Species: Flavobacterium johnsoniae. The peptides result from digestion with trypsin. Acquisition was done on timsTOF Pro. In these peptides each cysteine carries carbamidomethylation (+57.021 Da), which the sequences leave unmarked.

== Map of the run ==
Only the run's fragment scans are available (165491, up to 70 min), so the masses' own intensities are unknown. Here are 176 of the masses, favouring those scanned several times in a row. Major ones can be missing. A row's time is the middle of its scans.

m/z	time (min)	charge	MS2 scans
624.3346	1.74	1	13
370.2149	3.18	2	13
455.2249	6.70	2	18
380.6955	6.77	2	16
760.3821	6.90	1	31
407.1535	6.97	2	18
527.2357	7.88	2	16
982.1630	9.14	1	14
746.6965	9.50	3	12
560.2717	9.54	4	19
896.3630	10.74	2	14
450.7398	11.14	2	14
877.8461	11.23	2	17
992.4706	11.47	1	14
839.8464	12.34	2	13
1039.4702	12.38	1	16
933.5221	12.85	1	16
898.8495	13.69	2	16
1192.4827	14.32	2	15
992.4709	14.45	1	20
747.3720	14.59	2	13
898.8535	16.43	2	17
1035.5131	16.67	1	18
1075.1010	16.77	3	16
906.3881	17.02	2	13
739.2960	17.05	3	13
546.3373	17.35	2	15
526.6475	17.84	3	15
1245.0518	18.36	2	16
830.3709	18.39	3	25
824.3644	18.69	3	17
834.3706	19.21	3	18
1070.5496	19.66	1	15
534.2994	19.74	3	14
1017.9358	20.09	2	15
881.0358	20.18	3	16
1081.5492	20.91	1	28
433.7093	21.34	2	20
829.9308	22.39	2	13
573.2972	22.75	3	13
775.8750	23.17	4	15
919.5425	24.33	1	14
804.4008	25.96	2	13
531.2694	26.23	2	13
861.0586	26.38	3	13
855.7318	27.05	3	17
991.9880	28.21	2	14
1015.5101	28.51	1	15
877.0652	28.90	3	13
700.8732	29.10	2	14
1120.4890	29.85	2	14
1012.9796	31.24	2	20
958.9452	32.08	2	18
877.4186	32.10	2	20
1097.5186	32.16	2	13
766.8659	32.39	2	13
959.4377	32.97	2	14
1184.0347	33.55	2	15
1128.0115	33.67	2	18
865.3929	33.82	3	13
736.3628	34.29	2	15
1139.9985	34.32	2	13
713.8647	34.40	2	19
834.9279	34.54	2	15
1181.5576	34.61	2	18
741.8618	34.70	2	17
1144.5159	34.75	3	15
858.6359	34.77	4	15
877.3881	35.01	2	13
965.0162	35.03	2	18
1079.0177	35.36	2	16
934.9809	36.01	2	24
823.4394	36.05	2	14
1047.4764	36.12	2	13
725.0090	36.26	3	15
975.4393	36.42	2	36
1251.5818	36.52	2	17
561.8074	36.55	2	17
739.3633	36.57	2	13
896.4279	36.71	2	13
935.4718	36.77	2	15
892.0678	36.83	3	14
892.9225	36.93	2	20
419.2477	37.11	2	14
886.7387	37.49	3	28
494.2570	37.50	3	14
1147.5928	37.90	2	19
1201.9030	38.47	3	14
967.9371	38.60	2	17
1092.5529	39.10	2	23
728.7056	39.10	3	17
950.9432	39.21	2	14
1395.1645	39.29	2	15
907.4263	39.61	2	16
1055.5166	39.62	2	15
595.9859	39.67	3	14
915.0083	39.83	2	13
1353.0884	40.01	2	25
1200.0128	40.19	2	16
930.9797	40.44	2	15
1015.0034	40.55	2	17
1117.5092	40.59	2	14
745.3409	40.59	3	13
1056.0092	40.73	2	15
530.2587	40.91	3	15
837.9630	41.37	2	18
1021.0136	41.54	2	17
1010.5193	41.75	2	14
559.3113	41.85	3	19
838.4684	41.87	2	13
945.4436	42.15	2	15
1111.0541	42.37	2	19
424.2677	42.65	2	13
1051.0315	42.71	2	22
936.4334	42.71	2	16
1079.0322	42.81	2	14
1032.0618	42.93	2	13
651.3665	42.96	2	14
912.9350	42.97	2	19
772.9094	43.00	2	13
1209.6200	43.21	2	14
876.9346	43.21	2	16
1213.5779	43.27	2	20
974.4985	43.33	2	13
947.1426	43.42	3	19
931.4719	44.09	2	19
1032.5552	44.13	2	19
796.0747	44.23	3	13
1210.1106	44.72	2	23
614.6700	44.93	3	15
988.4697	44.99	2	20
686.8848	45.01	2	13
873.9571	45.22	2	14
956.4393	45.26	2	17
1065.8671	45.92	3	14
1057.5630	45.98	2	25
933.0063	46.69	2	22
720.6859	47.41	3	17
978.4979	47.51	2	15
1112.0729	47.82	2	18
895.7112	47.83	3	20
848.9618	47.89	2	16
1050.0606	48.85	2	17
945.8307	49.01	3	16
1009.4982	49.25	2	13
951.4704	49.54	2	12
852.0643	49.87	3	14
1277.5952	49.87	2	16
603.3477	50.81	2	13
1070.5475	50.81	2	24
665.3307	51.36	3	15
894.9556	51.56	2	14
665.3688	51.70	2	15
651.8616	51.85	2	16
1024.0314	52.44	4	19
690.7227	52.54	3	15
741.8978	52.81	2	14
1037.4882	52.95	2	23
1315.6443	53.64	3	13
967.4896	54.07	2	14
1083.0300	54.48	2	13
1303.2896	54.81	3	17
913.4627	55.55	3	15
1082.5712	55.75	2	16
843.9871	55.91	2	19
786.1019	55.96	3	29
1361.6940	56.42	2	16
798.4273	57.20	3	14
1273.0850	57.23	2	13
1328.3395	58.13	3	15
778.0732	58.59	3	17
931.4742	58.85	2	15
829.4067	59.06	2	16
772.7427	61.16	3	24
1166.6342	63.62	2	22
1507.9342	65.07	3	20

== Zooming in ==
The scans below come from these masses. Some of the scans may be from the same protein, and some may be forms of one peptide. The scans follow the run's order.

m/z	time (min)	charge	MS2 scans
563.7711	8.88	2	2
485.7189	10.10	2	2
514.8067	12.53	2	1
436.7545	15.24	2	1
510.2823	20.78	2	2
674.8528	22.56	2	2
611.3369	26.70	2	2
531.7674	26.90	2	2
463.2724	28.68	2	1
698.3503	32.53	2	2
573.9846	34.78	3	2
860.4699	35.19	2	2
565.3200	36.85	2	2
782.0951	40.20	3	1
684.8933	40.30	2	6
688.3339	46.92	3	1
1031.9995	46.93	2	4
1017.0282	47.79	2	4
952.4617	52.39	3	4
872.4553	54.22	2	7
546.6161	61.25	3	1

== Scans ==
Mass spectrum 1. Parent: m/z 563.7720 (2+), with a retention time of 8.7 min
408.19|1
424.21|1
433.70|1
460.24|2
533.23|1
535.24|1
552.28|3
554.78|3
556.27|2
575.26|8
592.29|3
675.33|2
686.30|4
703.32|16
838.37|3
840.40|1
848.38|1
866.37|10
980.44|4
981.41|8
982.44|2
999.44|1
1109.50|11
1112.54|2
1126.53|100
Leading candidate: RMATDQYNK
Confidence: 99%
Fragment assignments: 552.28 is y4; 460.24 is b4; 575.26 is b5; 703.32 is b6; 866.37 is b7; 433.70 is b7++; 980.44 is b8; 686.30 is b6-NH3; 848.38 is b7-H2O; 675.33 is a6; 1126.53 is precursor

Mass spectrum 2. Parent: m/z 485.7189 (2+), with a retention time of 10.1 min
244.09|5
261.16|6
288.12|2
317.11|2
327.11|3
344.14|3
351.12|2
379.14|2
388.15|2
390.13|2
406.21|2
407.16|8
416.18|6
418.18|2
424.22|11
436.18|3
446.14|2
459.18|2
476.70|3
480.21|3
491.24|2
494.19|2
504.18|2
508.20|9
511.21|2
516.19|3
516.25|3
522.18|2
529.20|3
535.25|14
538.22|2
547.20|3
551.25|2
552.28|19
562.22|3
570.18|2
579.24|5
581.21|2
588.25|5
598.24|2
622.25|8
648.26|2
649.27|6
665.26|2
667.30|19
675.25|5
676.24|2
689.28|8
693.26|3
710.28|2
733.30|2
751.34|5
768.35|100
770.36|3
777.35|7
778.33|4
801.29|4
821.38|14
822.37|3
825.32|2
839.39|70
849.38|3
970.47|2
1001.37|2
Leading candidate: MATDQYNK
Confidence: 99%
Fragment assignments: 261.16 is y2; 424.22 is y3; 552.28 is y4; 667.30 is y5; 768.35 is y6; 839.39 is y7; 710.28 is b6; 535.25 is y4-NH3; 821.38 is y7-H2O; 822.37 is y7-NH3; 529.20 is b5-H2O; 693.26 is b6-NH3; 244.09 is int DQ; 416.18 is int ATDQ; 508.20 is int TDQY

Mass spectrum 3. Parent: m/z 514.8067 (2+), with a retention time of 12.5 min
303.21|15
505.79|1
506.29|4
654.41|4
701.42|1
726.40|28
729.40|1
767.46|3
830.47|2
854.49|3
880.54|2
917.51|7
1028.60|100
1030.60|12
Leading candidate: MIIRPDKR
Confidence: 90%
Fragment assignments: 303.21 is y2; 726.40 is b6; 854.49 is b7; 767.46 is y6-NH3; 880.54 is y7-NH3; 505.79 is precursor-H2O++; 506.29 is precursor-NH3++; 1028.60 is precursor

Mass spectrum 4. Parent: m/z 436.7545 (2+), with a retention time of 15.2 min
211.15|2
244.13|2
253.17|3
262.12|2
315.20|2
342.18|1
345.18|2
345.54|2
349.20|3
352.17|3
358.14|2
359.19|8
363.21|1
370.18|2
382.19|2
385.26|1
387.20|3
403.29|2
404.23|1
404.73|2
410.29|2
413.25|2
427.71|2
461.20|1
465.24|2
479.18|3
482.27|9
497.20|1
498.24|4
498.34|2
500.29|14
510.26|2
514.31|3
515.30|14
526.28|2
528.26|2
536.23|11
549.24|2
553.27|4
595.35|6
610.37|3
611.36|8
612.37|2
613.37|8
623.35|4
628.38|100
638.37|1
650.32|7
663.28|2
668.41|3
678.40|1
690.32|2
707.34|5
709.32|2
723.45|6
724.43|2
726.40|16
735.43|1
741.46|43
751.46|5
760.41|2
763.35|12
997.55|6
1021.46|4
Leading candidate: MIIRPDK
Confidence: 99%
Fragment assignments: 359.19 is y3; 515.30 is y4; 628.38 is y5; 741.46 is y6; 514.31 is b4; 611.36 is b5; 726.40 is b6; 244.13 is y2-H2O; 610.37 is y5-H2O; 723.45 is y6-H2O; 724.43 is y6-NH3; 482.27 is int IRPD

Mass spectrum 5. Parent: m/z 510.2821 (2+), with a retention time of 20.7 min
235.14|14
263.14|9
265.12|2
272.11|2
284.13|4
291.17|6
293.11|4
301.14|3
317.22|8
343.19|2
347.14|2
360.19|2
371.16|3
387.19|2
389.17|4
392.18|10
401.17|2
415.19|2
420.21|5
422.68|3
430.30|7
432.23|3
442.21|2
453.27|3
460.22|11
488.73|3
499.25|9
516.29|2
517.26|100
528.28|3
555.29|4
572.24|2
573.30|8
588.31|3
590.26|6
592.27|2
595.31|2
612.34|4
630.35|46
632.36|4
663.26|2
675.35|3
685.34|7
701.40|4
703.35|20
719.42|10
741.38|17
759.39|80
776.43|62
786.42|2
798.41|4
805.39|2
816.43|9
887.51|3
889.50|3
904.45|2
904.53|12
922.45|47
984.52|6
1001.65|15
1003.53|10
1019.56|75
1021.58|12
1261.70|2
Leading candidate: DKGSMAIIGK
Confidence: 99%
Fragment assignments: 317.22 is y3; 430.30 is y4; 719.42 is y7; 776.43 is y8; 904.53 is y9; 590.26 is b6; 703.35 is b7; 816.43 is b8; 701.40 is y7-H2O; 887.51 is y9-NH3; 284.13 is b3-NH3; 371.16 is b4-NH3; 572.24 is b6-H2O; 685.34 is b7-H2O; 675.35 is a7; 1019.56 is precursor; 347.14 is int GSMA
Likely co-fragmented peptide: VYEIPEGSK [z=2] - 263.14 is b2; 291.17 is y3; 392.18 is b3; 420.21 is y4; 517.26 is y5; 630.35 is y6; 759.39 is y7; 922.45 is y8

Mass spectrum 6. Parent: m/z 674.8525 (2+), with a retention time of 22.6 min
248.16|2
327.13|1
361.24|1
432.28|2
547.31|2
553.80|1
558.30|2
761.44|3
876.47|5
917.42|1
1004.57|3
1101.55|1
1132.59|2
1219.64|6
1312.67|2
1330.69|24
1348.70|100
Leading candidate: ESQKDTLDALTK
Confidence: 99%
Fragment assignments: 248.16 is y2; 361.24 is y3; 432.28 is y4; 547.31 is y5; 761.44 is y7; 876.47 is y8; 1004.57 is y9; 1219.64 is y11; 917.42 is b8; 1101.55 is b10; 558.30 is y10-NH3++; 327.13 is b3-H2O; 1348.70 is precursor

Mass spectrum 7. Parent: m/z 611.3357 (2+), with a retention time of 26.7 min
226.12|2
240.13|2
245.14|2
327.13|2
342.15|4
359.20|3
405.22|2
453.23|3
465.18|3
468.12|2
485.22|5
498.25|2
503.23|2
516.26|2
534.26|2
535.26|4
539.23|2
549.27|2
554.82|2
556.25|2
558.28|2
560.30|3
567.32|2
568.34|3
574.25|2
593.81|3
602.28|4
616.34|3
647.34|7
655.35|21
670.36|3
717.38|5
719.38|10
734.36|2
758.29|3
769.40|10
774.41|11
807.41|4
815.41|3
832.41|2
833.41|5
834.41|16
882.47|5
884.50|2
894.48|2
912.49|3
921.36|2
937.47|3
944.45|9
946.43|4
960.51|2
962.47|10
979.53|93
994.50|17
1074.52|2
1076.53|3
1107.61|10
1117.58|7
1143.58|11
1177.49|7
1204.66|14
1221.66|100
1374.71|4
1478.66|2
Leading candidate: NKPLNPFTYK
Confidence: 99%
Fragment assignments: 558.28 is y4; 655.35 is y5; 769.40 is y6; 882.47 is y7; 979.53 is y8; 1107.61 is y9; 567.32 is b5; 912.49 is b8; 226.12 is b2-NH3; 894.48 is b8-H2O; 884.50 is a8; 1221.66 is precursor; 670.36 is int PLNPFT
Likely co-fragmented peptide: DIGYGTGAEAIR [z=2] - 616.34 is y6; 774.41 is y8; 937.47 is y9; 994.50 is y10

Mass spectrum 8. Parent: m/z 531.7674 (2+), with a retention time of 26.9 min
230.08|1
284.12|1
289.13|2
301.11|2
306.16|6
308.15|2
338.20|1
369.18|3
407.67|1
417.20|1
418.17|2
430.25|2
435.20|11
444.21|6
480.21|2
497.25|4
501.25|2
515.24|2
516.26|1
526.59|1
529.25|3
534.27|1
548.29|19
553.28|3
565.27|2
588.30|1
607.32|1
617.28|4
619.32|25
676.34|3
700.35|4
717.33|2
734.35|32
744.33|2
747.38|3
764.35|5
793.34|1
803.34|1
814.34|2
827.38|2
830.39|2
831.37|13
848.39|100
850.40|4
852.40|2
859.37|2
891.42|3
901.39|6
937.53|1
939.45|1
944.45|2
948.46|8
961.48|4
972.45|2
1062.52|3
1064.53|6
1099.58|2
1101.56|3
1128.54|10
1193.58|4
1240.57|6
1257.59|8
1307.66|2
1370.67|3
Leading candidate: TLNDAIEMR
Confidence: 99%
Fragment assignments: 306.16 is y2; 435.20 is y3; 548.29 is y4; 619.32 is y5; 734.35 is y6; 848.39 is y7; 961.48 is y8; 444.21 is b4; 515.24 is b5; 289.13 is y2-NH3; 417.20 is y3-H2O; 418.17 is y3-NH3; 831.37 is y7-NH3; 944.45 is y8-NH3; 1062.52 is precursor; 230.08 is int ND; 301.11 is int NDA

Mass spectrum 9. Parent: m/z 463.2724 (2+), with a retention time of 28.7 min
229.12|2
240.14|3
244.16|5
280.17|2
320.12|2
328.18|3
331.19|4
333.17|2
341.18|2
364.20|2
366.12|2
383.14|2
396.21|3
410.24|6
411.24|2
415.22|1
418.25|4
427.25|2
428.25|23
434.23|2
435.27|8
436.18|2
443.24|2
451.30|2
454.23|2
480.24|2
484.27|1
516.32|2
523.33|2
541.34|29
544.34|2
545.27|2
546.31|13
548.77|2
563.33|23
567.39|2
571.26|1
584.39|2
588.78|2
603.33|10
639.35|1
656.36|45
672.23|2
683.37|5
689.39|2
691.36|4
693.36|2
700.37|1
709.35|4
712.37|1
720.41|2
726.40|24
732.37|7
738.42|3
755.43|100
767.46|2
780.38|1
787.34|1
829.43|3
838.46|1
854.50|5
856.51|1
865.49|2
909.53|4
Leading candidate: AVVDLPSPK
Confidence: 99%
Fragment assignments: 244.16 is y2; 428.25 is y4; 541.34 is y5; 656.36 is y6; 755.43 is y7; 854.50 is y8; 410.24 is y4-H2O; 229.12 is int DL; 328.18 is int VDL

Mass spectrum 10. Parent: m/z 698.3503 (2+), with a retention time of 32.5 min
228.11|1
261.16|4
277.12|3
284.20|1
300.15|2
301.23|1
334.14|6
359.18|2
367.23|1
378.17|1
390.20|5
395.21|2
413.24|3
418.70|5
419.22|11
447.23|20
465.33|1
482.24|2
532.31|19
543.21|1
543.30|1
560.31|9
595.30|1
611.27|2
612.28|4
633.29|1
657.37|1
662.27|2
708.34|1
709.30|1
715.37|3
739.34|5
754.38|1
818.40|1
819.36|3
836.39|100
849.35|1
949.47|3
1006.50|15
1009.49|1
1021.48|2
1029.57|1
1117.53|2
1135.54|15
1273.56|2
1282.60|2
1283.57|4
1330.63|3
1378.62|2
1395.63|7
Leading candidate: IFEGIPQESYGR
Confidence: 99%
Fragment assignments: 482.24 is y4; 739.34 is y6; 836.39 is y7; 418.70 is y7++; 949.47 is y8; 1006.50 is y9; 1135.54 is y10; 1282.60 is y11; 261.16 is b2; 390.20 is b3; 447.23 is b4; 560.31 is b5; 378.17 is y3-NH3; 819.36 is y7-NH3; 1117.53 is y10-H2O; 633.29 is y11-NH3++; 532.31 is a5; 277.12 is int FE; 334.14 is int FEG

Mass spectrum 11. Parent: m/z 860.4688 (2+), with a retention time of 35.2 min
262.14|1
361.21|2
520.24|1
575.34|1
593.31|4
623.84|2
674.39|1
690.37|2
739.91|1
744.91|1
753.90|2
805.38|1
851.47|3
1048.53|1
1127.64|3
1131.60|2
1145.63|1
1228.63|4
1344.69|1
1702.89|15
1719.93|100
Leading candidate: ELVNHPDIQVTLVDK
Confidence: 90%
Fragment assignments: 262.14 is y2; 361.21 is y3; 575.34 is y5; 1127.64 is y10; 593.31 is b5; 805.38 is b7; 623.84 is b11++; 1228.63 is b11-H2O; 851.47 is precursor-H2O++; 1719.93 is precursor

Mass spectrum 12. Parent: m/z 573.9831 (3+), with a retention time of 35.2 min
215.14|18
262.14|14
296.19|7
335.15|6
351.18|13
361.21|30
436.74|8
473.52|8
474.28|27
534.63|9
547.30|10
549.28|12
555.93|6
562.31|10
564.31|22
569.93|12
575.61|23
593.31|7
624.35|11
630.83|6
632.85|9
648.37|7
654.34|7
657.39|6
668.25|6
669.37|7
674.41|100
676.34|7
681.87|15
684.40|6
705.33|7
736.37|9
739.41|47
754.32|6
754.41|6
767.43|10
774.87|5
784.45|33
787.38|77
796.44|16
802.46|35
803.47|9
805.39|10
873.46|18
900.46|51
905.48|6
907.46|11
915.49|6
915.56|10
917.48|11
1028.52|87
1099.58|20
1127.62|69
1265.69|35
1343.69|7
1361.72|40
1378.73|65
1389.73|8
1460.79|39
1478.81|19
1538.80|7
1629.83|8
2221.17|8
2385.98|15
Same neutral mass as scan 11, in a different charge state and at about the same time. Recurring here: that scan's b5, b7, y2, y3 and y10.
Leading candidate: ELVNHPDIQVTLVDK
Confidence: 99%
Fragment assignments: 262.14 is y2; 361.21 is y3; 474.28 is y4; 674.41 is y6; 802.46 is y7; 915.56 is y8; 1127.62 is y10; 564.31 is y10++; 632.85 is y11++; 1378.73 is y12; 739.41 is y13++; 593.31 is b5; 805.39 is b7; 657.39 is y6-NH3; 784.45 is y7-H2O; 624.35 is y11-NH3++; 1361.72 is y12-NH3; 1460.79 is y13-NH3; 787.38 is b7-H2O; 900.46 is b8-H2O; 1028.52 is b9-H2O; 215.14 is a2

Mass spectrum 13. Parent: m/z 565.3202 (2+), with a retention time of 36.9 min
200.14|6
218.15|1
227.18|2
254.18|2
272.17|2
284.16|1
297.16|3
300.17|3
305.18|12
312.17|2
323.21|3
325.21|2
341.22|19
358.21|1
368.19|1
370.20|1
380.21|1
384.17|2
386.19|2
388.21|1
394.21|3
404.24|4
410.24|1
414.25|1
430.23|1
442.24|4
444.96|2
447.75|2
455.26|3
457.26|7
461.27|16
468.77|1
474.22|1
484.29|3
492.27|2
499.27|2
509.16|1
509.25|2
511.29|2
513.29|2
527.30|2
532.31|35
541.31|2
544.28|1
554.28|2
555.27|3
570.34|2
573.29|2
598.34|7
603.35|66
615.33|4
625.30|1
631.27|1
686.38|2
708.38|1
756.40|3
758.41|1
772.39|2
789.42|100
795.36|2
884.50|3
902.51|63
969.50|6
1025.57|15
Leading candidate: NLIWAAGVSAK
Confidence: 99%
Fragment assignments: 218.15 is y2; 305.18 is y3; 404.24 is y4; 461.27 is y5; 532.31 is y6; 603.35 is y7; 789.42 is y8; 902.51 is y9; 341.22 is b3; 527.30 is b4; 598.34 is b5; 772.39 is y8-NH3; 884.50 is y9-H2O; 323.21 is b3-H2O; 708.38 is b7-H2O; 200.14 is a2; 570.34 is a5; 300.17 is int IW; 442.24 is int IWAA

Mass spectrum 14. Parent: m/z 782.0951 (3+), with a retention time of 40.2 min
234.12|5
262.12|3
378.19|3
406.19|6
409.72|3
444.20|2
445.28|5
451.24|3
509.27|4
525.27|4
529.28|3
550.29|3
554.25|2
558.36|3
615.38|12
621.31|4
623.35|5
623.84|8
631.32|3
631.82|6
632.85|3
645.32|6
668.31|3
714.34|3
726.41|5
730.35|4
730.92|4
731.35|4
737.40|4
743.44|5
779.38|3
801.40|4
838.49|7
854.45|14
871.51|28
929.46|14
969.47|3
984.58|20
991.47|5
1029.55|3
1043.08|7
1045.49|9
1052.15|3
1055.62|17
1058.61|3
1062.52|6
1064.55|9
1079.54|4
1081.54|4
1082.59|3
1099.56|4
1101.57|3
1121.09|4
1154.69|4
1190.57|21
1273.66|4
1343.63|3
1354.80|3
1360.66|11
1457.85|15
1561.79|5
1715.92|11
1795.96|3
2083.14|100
Leading candidate: NFPNGHPQVAQVAIQQGLNLAK
Confidence: 99%
Fragment assignments: 445.28 is y4; 558.36 is y5; 615.38 is y6; 743.44 is y7; 871.51 is y8; 984.58 is y9; 1055.62 is y10; 1154.69 is y11; 2083.14 is y20; 262.12 is b2; 991.47 is b9; 1062.52 is b10; 1190.57 is b11; 645.32 is b12++; 1360.66 is b13; 737.40 is b14++; 801.40 is b15++; 1099.56 is b21++; 726.41 is y7-NH3; 1045.49 is b10-NH3; 1343.63 is b13-NH3; 234.12 is a2; 406.19 is int PNGH; 623.35 is int PQVAQV

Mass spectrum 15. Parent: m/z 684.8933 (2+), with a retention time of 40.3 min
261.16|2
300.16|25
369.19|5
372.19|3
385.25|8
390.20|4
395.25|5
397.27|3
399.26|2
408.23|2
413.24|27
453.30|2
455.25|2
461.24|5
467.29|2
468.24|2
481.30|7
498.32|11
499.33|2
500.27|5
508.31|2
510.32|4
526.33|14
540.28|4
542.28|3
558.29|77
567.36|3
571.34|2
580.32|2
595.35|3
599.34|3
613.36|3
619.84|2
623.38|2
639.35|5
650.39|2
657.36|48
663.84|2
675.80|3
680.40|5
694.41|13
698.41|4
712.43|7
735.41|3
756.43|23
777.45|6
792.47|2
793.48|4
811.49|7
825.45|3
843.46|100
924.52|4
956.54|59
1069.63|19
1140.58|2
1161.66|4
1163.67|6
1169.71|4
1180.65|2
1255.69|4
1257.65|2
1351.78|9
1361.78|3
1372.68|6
Leading candidate: LGELLSVVPAENK
Confidence: 99%
Fragment assignments: 261.16 is y2; 390.20 is y3; 461.24 is y4; 558.29 is y5; 657.36 is y6; 756.43 is y7; 843.46 is y8; 956.54 is y9; 1069.63 is y10; 1255.69 is y12; 300.16 is b3; 413.24 is b4; 526.33 is b5; 613.36 is b6; 712.43 is b7; 811.49 is b8; 372.19 is y3-H2O; 540.28 is y5-H2O; 639.35 is y6-H2O; 825.45 is y8-H2O; 1180.65 is y11-H2O; 508.31 is b5-H2O; 595.35 is b6-H2O; 694.41 is b7-H2O; 793.48 is b8-H2O; 385.25 is a4; 399.26 is int LSVV

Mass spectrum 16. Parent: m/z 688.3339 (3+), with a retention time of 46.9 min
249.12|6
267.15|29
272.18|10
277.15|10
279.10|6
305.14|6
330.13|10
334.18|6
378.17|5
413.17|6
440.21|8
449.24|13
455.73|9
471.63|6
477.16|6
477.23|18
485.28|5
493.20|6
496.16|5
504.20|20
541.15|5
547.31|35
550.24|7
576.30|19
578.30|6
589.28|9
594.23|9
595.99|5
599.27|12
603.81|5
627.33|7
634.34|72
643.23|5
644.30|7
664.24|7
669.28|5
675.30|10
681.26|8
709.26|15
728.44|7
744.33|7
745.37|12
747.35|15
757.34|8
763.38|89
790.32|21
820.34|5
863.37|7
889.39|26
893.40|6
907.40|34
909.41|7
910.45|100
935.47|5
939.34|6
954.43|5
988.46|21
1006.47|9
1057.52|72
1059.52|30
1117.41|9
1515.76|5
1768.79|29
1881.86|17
Leading candidate: VVDYVDDTVFFESGETIK
Confidence: 90%
Fragment assignments: 547.31 is y5; 634.34 is y6; 763.38 is y7; 910.45 is y8; 455.73 is y8++; 1057.52 is y9; 744.33 is y13++; 477.23 is b4; 576.30 is b5; 907.40 is b8; 1006.47 is b9; 745.37 is y7-H2O; 889.39 is b8-H2O; 988.46 is b9-H2O; 449.24 is a4; 330.13 is int VDD

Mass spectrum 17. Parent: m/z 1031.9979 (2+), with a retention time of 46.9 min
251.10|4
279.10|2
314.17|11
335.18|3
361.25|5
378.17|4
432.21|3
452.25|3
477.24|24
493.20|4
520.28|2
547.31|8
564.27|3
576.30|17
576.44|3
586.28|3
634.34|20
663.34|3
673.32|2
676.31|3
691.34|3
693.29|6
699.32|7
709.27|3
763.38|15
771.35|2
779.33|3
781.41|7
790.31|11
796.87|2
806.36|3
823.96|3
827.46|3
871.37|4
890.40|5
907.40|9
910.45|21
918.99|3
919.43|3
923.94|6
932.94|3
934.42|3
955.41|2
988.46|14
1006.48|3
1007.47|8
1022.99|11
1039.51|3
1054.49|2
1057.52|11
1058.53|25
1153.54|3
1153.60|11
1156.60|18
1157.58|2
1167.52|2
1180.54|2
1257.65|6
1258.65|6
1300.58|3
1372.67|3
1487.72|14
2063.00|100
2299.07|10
Same neutral mass as scan 16, at another charge and at about the same time. Shared peaks include scan 16's b5, b8, b9, y5, y6, y7, y8 and y9.
Leading candidate: VVDYVDDTVFFESGETIK
Confidence: 99%
Fragment assignments: 361.25 is y3; 547.31 is y5; 634.34 is y6; 763.38 is y7; 910.45 is y8; 1057.52 is y9; 1156.60 is y10; 1257.65 is y11; 1372.67 is y12; 1487.72 is y13; 932.94 is y16++; 314.17 is b3; 477.24 is b4; 576.30 is b5; 691.34 is b6; 806.36 is b7; 907.40 is b8; 1006.48 is b9; 1153.54 is b10; 1300.58 is b11; 1039.51 is y9-H2O; 923.94 is y16-H2O++; 673.32 is b6-H2O; 988.46 is b9-H2O; 663.34 is a6; 1022.99 is precursor-H2O++; 2063.00 is precursor; 251.10 is int DY-CO; 279.10 is int DY; 378.17 is int VDY; 1258.65 is y11 M+1

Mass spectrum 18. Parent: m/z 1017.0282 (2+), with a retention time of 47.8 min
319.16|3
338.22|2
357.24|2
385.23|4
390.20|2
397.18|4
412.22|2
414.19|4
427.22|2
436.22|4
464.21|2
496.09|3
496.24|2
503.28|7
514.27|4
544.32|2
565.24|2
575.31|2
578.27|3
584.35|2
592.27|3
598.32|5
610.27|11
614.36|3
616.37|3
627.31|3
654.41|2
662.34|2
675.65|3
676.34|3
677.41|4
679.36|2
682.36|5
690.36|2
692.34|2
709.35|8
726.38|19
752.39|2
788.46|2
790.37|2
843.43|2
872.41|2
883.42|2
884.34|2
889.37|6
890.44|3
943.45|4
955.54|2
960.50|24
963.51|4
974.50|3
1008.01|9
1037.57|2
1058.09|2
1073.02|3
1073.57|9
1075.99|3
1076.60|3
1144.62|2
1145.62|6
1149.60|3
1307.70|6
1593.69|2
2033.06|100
Leading candidate: VNGLENVYAIGDTAILAGDK
Confidence: 90%
Fragment assignments: 319.16 is y3; 390.20 is y4; 503.28 is y5; 616.37 is y6; 788.46 is y8; 960.50 is y10; 1144.62 is y12; 1307.70 is y13; 627.31 is b6; 726.38 is b7; 1073.57 is b10; 752.39 is y15-NH3++; 496.24 is b5-NH3; 610.27 is b6-NH3; 709.35 is b7-NH3; 872.41 is b8-NH3; 943.45 is b9-NH3; 1008.01 is precursor-H2O++; 2033.06 is precursor

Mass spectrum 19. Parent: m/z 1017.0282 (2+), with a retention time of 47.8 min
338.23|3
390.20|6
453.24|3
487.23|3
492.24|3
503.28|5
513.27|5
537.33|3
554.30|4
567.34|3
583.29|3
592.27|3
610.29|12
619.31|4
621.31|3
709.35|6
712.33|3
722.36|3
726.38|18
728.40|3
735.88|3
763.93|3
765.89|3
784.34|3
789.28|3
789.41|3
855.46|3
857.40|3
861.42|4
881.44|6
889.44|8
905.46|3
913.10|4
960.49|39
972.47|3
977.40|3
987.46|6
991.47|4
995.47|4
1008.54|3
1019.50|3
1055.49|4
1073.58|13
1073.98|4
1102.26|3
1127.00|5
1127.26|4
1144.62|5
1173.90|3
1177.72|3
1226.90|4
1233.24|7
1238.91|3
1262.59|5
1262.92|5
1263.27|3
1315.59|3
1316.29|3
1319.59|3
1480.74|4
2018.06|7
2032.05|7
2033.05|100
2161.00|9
The same precursor as scan 18 and at about the same time. Recurring here: that scan's b7, y4, y5 and y12.
Leading candidate: VNGLENVYAIGDTAILAGDK
Confidence: 90%
Fragment assignments: 390.20 is y4; 503.28 is y5; 1144.62 is y12; 513.27 is b5; 726.38 is b7; 889.44 is b8; 960.49 is b9; 610.29 is b6-NH3; 709.35 is b7-NH3; 2033.05 is precursor

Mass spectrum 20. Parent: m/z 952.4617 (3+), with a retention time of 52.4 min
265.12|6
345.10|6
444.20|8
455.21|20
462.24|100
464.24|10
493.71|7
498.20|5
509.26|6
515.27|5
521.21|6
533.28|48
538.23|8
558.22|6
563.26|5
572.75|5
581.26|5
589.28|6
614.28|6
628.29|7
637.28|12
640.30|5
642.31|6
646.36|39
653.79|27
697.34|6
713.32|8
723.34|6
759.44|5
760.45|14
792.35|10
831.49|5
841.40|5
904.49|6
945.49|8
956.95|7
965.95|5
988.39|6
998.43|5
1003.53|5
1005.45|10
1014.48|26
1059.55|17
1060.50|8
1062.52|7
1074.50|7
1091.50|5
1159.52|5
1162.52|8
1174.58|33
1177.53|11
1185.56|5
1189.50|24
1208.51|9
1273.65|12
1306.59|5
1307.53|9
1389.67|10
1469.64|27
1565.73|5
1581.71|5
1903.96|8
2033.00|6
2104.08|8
Leading candidate: EYPELDTSASNVYLVDGGDALLAPMSK
Confidence: 90%
Fragment assignments: 462.24 is y4; 533.28 is y5; 646.36 is y6; 759.44 is y7; 945.49 is y9; 1059.55 is y11; 1174.58 is y12; 1273.65 is y13; 1306.59 is b12; 1469.64 is b13; 515.27 is y5-H2O; 1903.96 is y19-NH3; 614.28 is b5-H2O; 1189.50 is b11-H2O; 1565.73 is b14-NH3; 265.12 is a2; 345.10 is int DGGD; 455.21 is int PELD

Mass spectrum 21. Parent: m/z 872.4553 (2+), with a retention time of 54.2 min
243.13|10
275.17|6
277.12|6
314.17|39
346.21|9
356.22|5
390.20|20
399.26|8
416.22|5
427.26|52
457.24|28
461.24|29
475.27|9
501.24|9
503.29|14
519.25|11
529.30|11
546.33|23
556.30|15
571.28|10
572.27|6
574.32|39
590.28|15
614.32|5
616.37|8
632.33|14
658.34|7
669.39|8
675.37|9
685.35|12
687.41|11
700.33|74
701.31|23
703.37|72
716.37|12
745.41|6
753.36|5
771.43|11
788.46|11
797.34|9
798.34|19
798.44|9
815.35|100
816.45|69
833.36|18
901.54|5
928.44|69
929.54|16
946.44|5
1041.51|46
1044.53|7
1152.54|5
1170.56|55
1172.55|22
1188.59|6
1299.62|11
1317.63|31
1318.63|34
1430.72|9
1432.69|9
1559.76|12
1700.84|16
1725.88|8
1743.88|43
Leading candidate: KANIESGDELIEAINK
Confidence: 90%
Fragment assignments: 574.32 is y5; 687.41 is y6; 929.54 is y8; 1044.53 is y9; 1188.59 is y11; 1317.63 is y12; 1430.72 is y13; 427.26 is b4; 556.30 is b5; 1299.62 is b12; 669.39 is y6-H2O; 1318.63 is y12 M+1

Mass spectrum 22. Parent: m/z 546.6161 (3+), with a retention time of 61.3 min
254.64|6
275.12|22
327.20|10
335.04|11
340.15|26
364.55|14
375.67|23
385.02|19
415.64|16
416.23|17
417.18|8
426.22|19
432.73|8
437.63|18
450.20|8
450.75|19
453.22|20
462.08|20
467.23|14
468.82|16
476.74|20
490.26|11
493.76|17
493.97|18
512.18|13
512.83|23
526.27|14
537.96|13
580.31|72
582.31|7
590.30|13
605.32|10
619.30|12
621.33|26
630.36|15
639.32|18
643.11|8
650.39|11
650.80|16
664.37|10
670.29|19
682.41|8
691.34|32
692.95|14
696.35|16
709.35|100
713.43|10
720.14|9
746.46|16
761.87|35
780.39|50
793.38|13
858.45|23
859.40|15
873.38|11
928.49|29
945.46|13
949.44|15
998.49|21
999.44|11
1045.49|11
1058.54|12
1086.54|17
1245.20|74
Leading candidate: LTSHLSAFAELEYR selected as M+1
Confidence: 90%
Fragment assignments: 467.23 is y3; 580.31 is y4; 709.35 is y5; 780.39 is y6; 998.49 is y8; 928.49 is b9; 450.20 is y3-NH3; 691.34 is y5-H2O; 621.33 is b6-H2O

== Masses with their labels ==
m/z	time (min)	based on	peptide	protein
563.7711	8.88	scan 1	RMATDQYNK	NADH:ubiquinone reductase (non-electrogenic) (A5FFZ2)
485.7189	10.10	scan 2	MATDQYNK	NADH:ubiquinone reductase (non-electrogenic) (A5FFZ2)
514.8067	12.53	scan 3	MIIRPDKR	NADH:ubiquinone reductase (non-electrogenic) (A5FFZ2)
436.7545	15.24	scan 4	MIIRPDK	NADH:ubiquinone reductase (non-electrogenic) (A5FFZ2)
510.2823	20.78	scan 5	DKGSMAIIGK	NADH:ubiquinone reductase (non-electrogenic) (A5FFZ2)
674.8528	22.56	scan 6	ESQKDTLDALTK	NADH:ubiquinone reductase (non-electrogenic) (A5FFZ2)
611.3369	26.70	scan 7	NKPLNPFTYK	NADH:ubiquinone reductase (non-electrogenic) (A5FFZ2)
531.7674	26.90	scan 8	TLNDAIEMR	NADH:ubiquinone reductase (non-electrogenic) (A5FFZ2)
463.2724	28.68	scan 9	AVVDLPSPK	NADH:ubiquinone reductase (non-electrogenic) (A5FFZ2)
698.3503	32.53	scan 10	IFEGIPQESYGR	NADH:ubiquinone reductase (non-electrogenic) (A5FFZ2)
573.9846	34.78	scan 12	ELVNHPDIQVTLVDK	NADH:ubiquinone reductase (non-electrogenic) (A5FFZ2)
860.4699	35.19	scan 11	ELVNHPDIQVTLVDK	NADH:ubiquinone reductase (non-electrogenic) (A5FFZ2)
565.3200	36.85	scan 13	NLIWAAGVSAK	NADH:ubiquinone reductase (non-electrogenic) (A5FFZ2)
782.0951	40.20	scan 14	NFPNGHPQVAQVAIQQGLNLAK	NADH:ubiquinone reductase (non-electrogenic) (A5FFZ2)
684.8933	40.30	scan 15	LGELLSVVPAENK	NADH:ubiquinone reductase (non-electrogenic) (A5FFZ2)
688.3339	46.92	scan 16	VVDYVDDTVFFESGETIK	NADH:ubiquinone reductase (non-electrogenic) (A5FFZ2)
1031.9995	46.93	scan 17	VVDYVDDTVFFESGETIK	NADH:ubiquinone reductase (non-electrogenic) (A5FFZ2)
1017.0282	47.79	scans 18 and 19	VNGLENVYAIGDTAILAGDK	NADH:ubiquinone reductase (non-electrogenic) (A5FFZ2)
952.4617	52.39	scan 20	EYPELDTSASNVYLVDGGDALLAPMSK	NADH:ubiquinone reductase (non-electrogenic) (A5FFZ2)
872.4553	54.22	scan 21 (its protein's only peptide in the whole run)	KANIESGDELIEAINK	CheY chemotaxis protein or a CheY-like REC (Receiver) domain (A0A1M5KBZ0) (rests on one peptide)
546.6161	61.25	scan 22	LTSHLSAFAELEYR selected as M+1	Outer membrane protein beta-barrel domain-containing protein (A5FKD0)

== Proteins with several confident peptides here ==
- Scans 1, 2, 3, 4, 5, 6, 7, 8, 9, 10, 11, 12, 13, 14, 15, 16, 17, 18, 19 and 20: 17 peptides of NADH:ubiquinone reductase (non-electrogenic) (Fjoh_2851, A5FFZ2). These scans cover residues 18-32, 73-85, 123-131, 183-221, 232-249, 252-274, 277-327, 335-354, 357-365 and 411-418 of its 422 residues.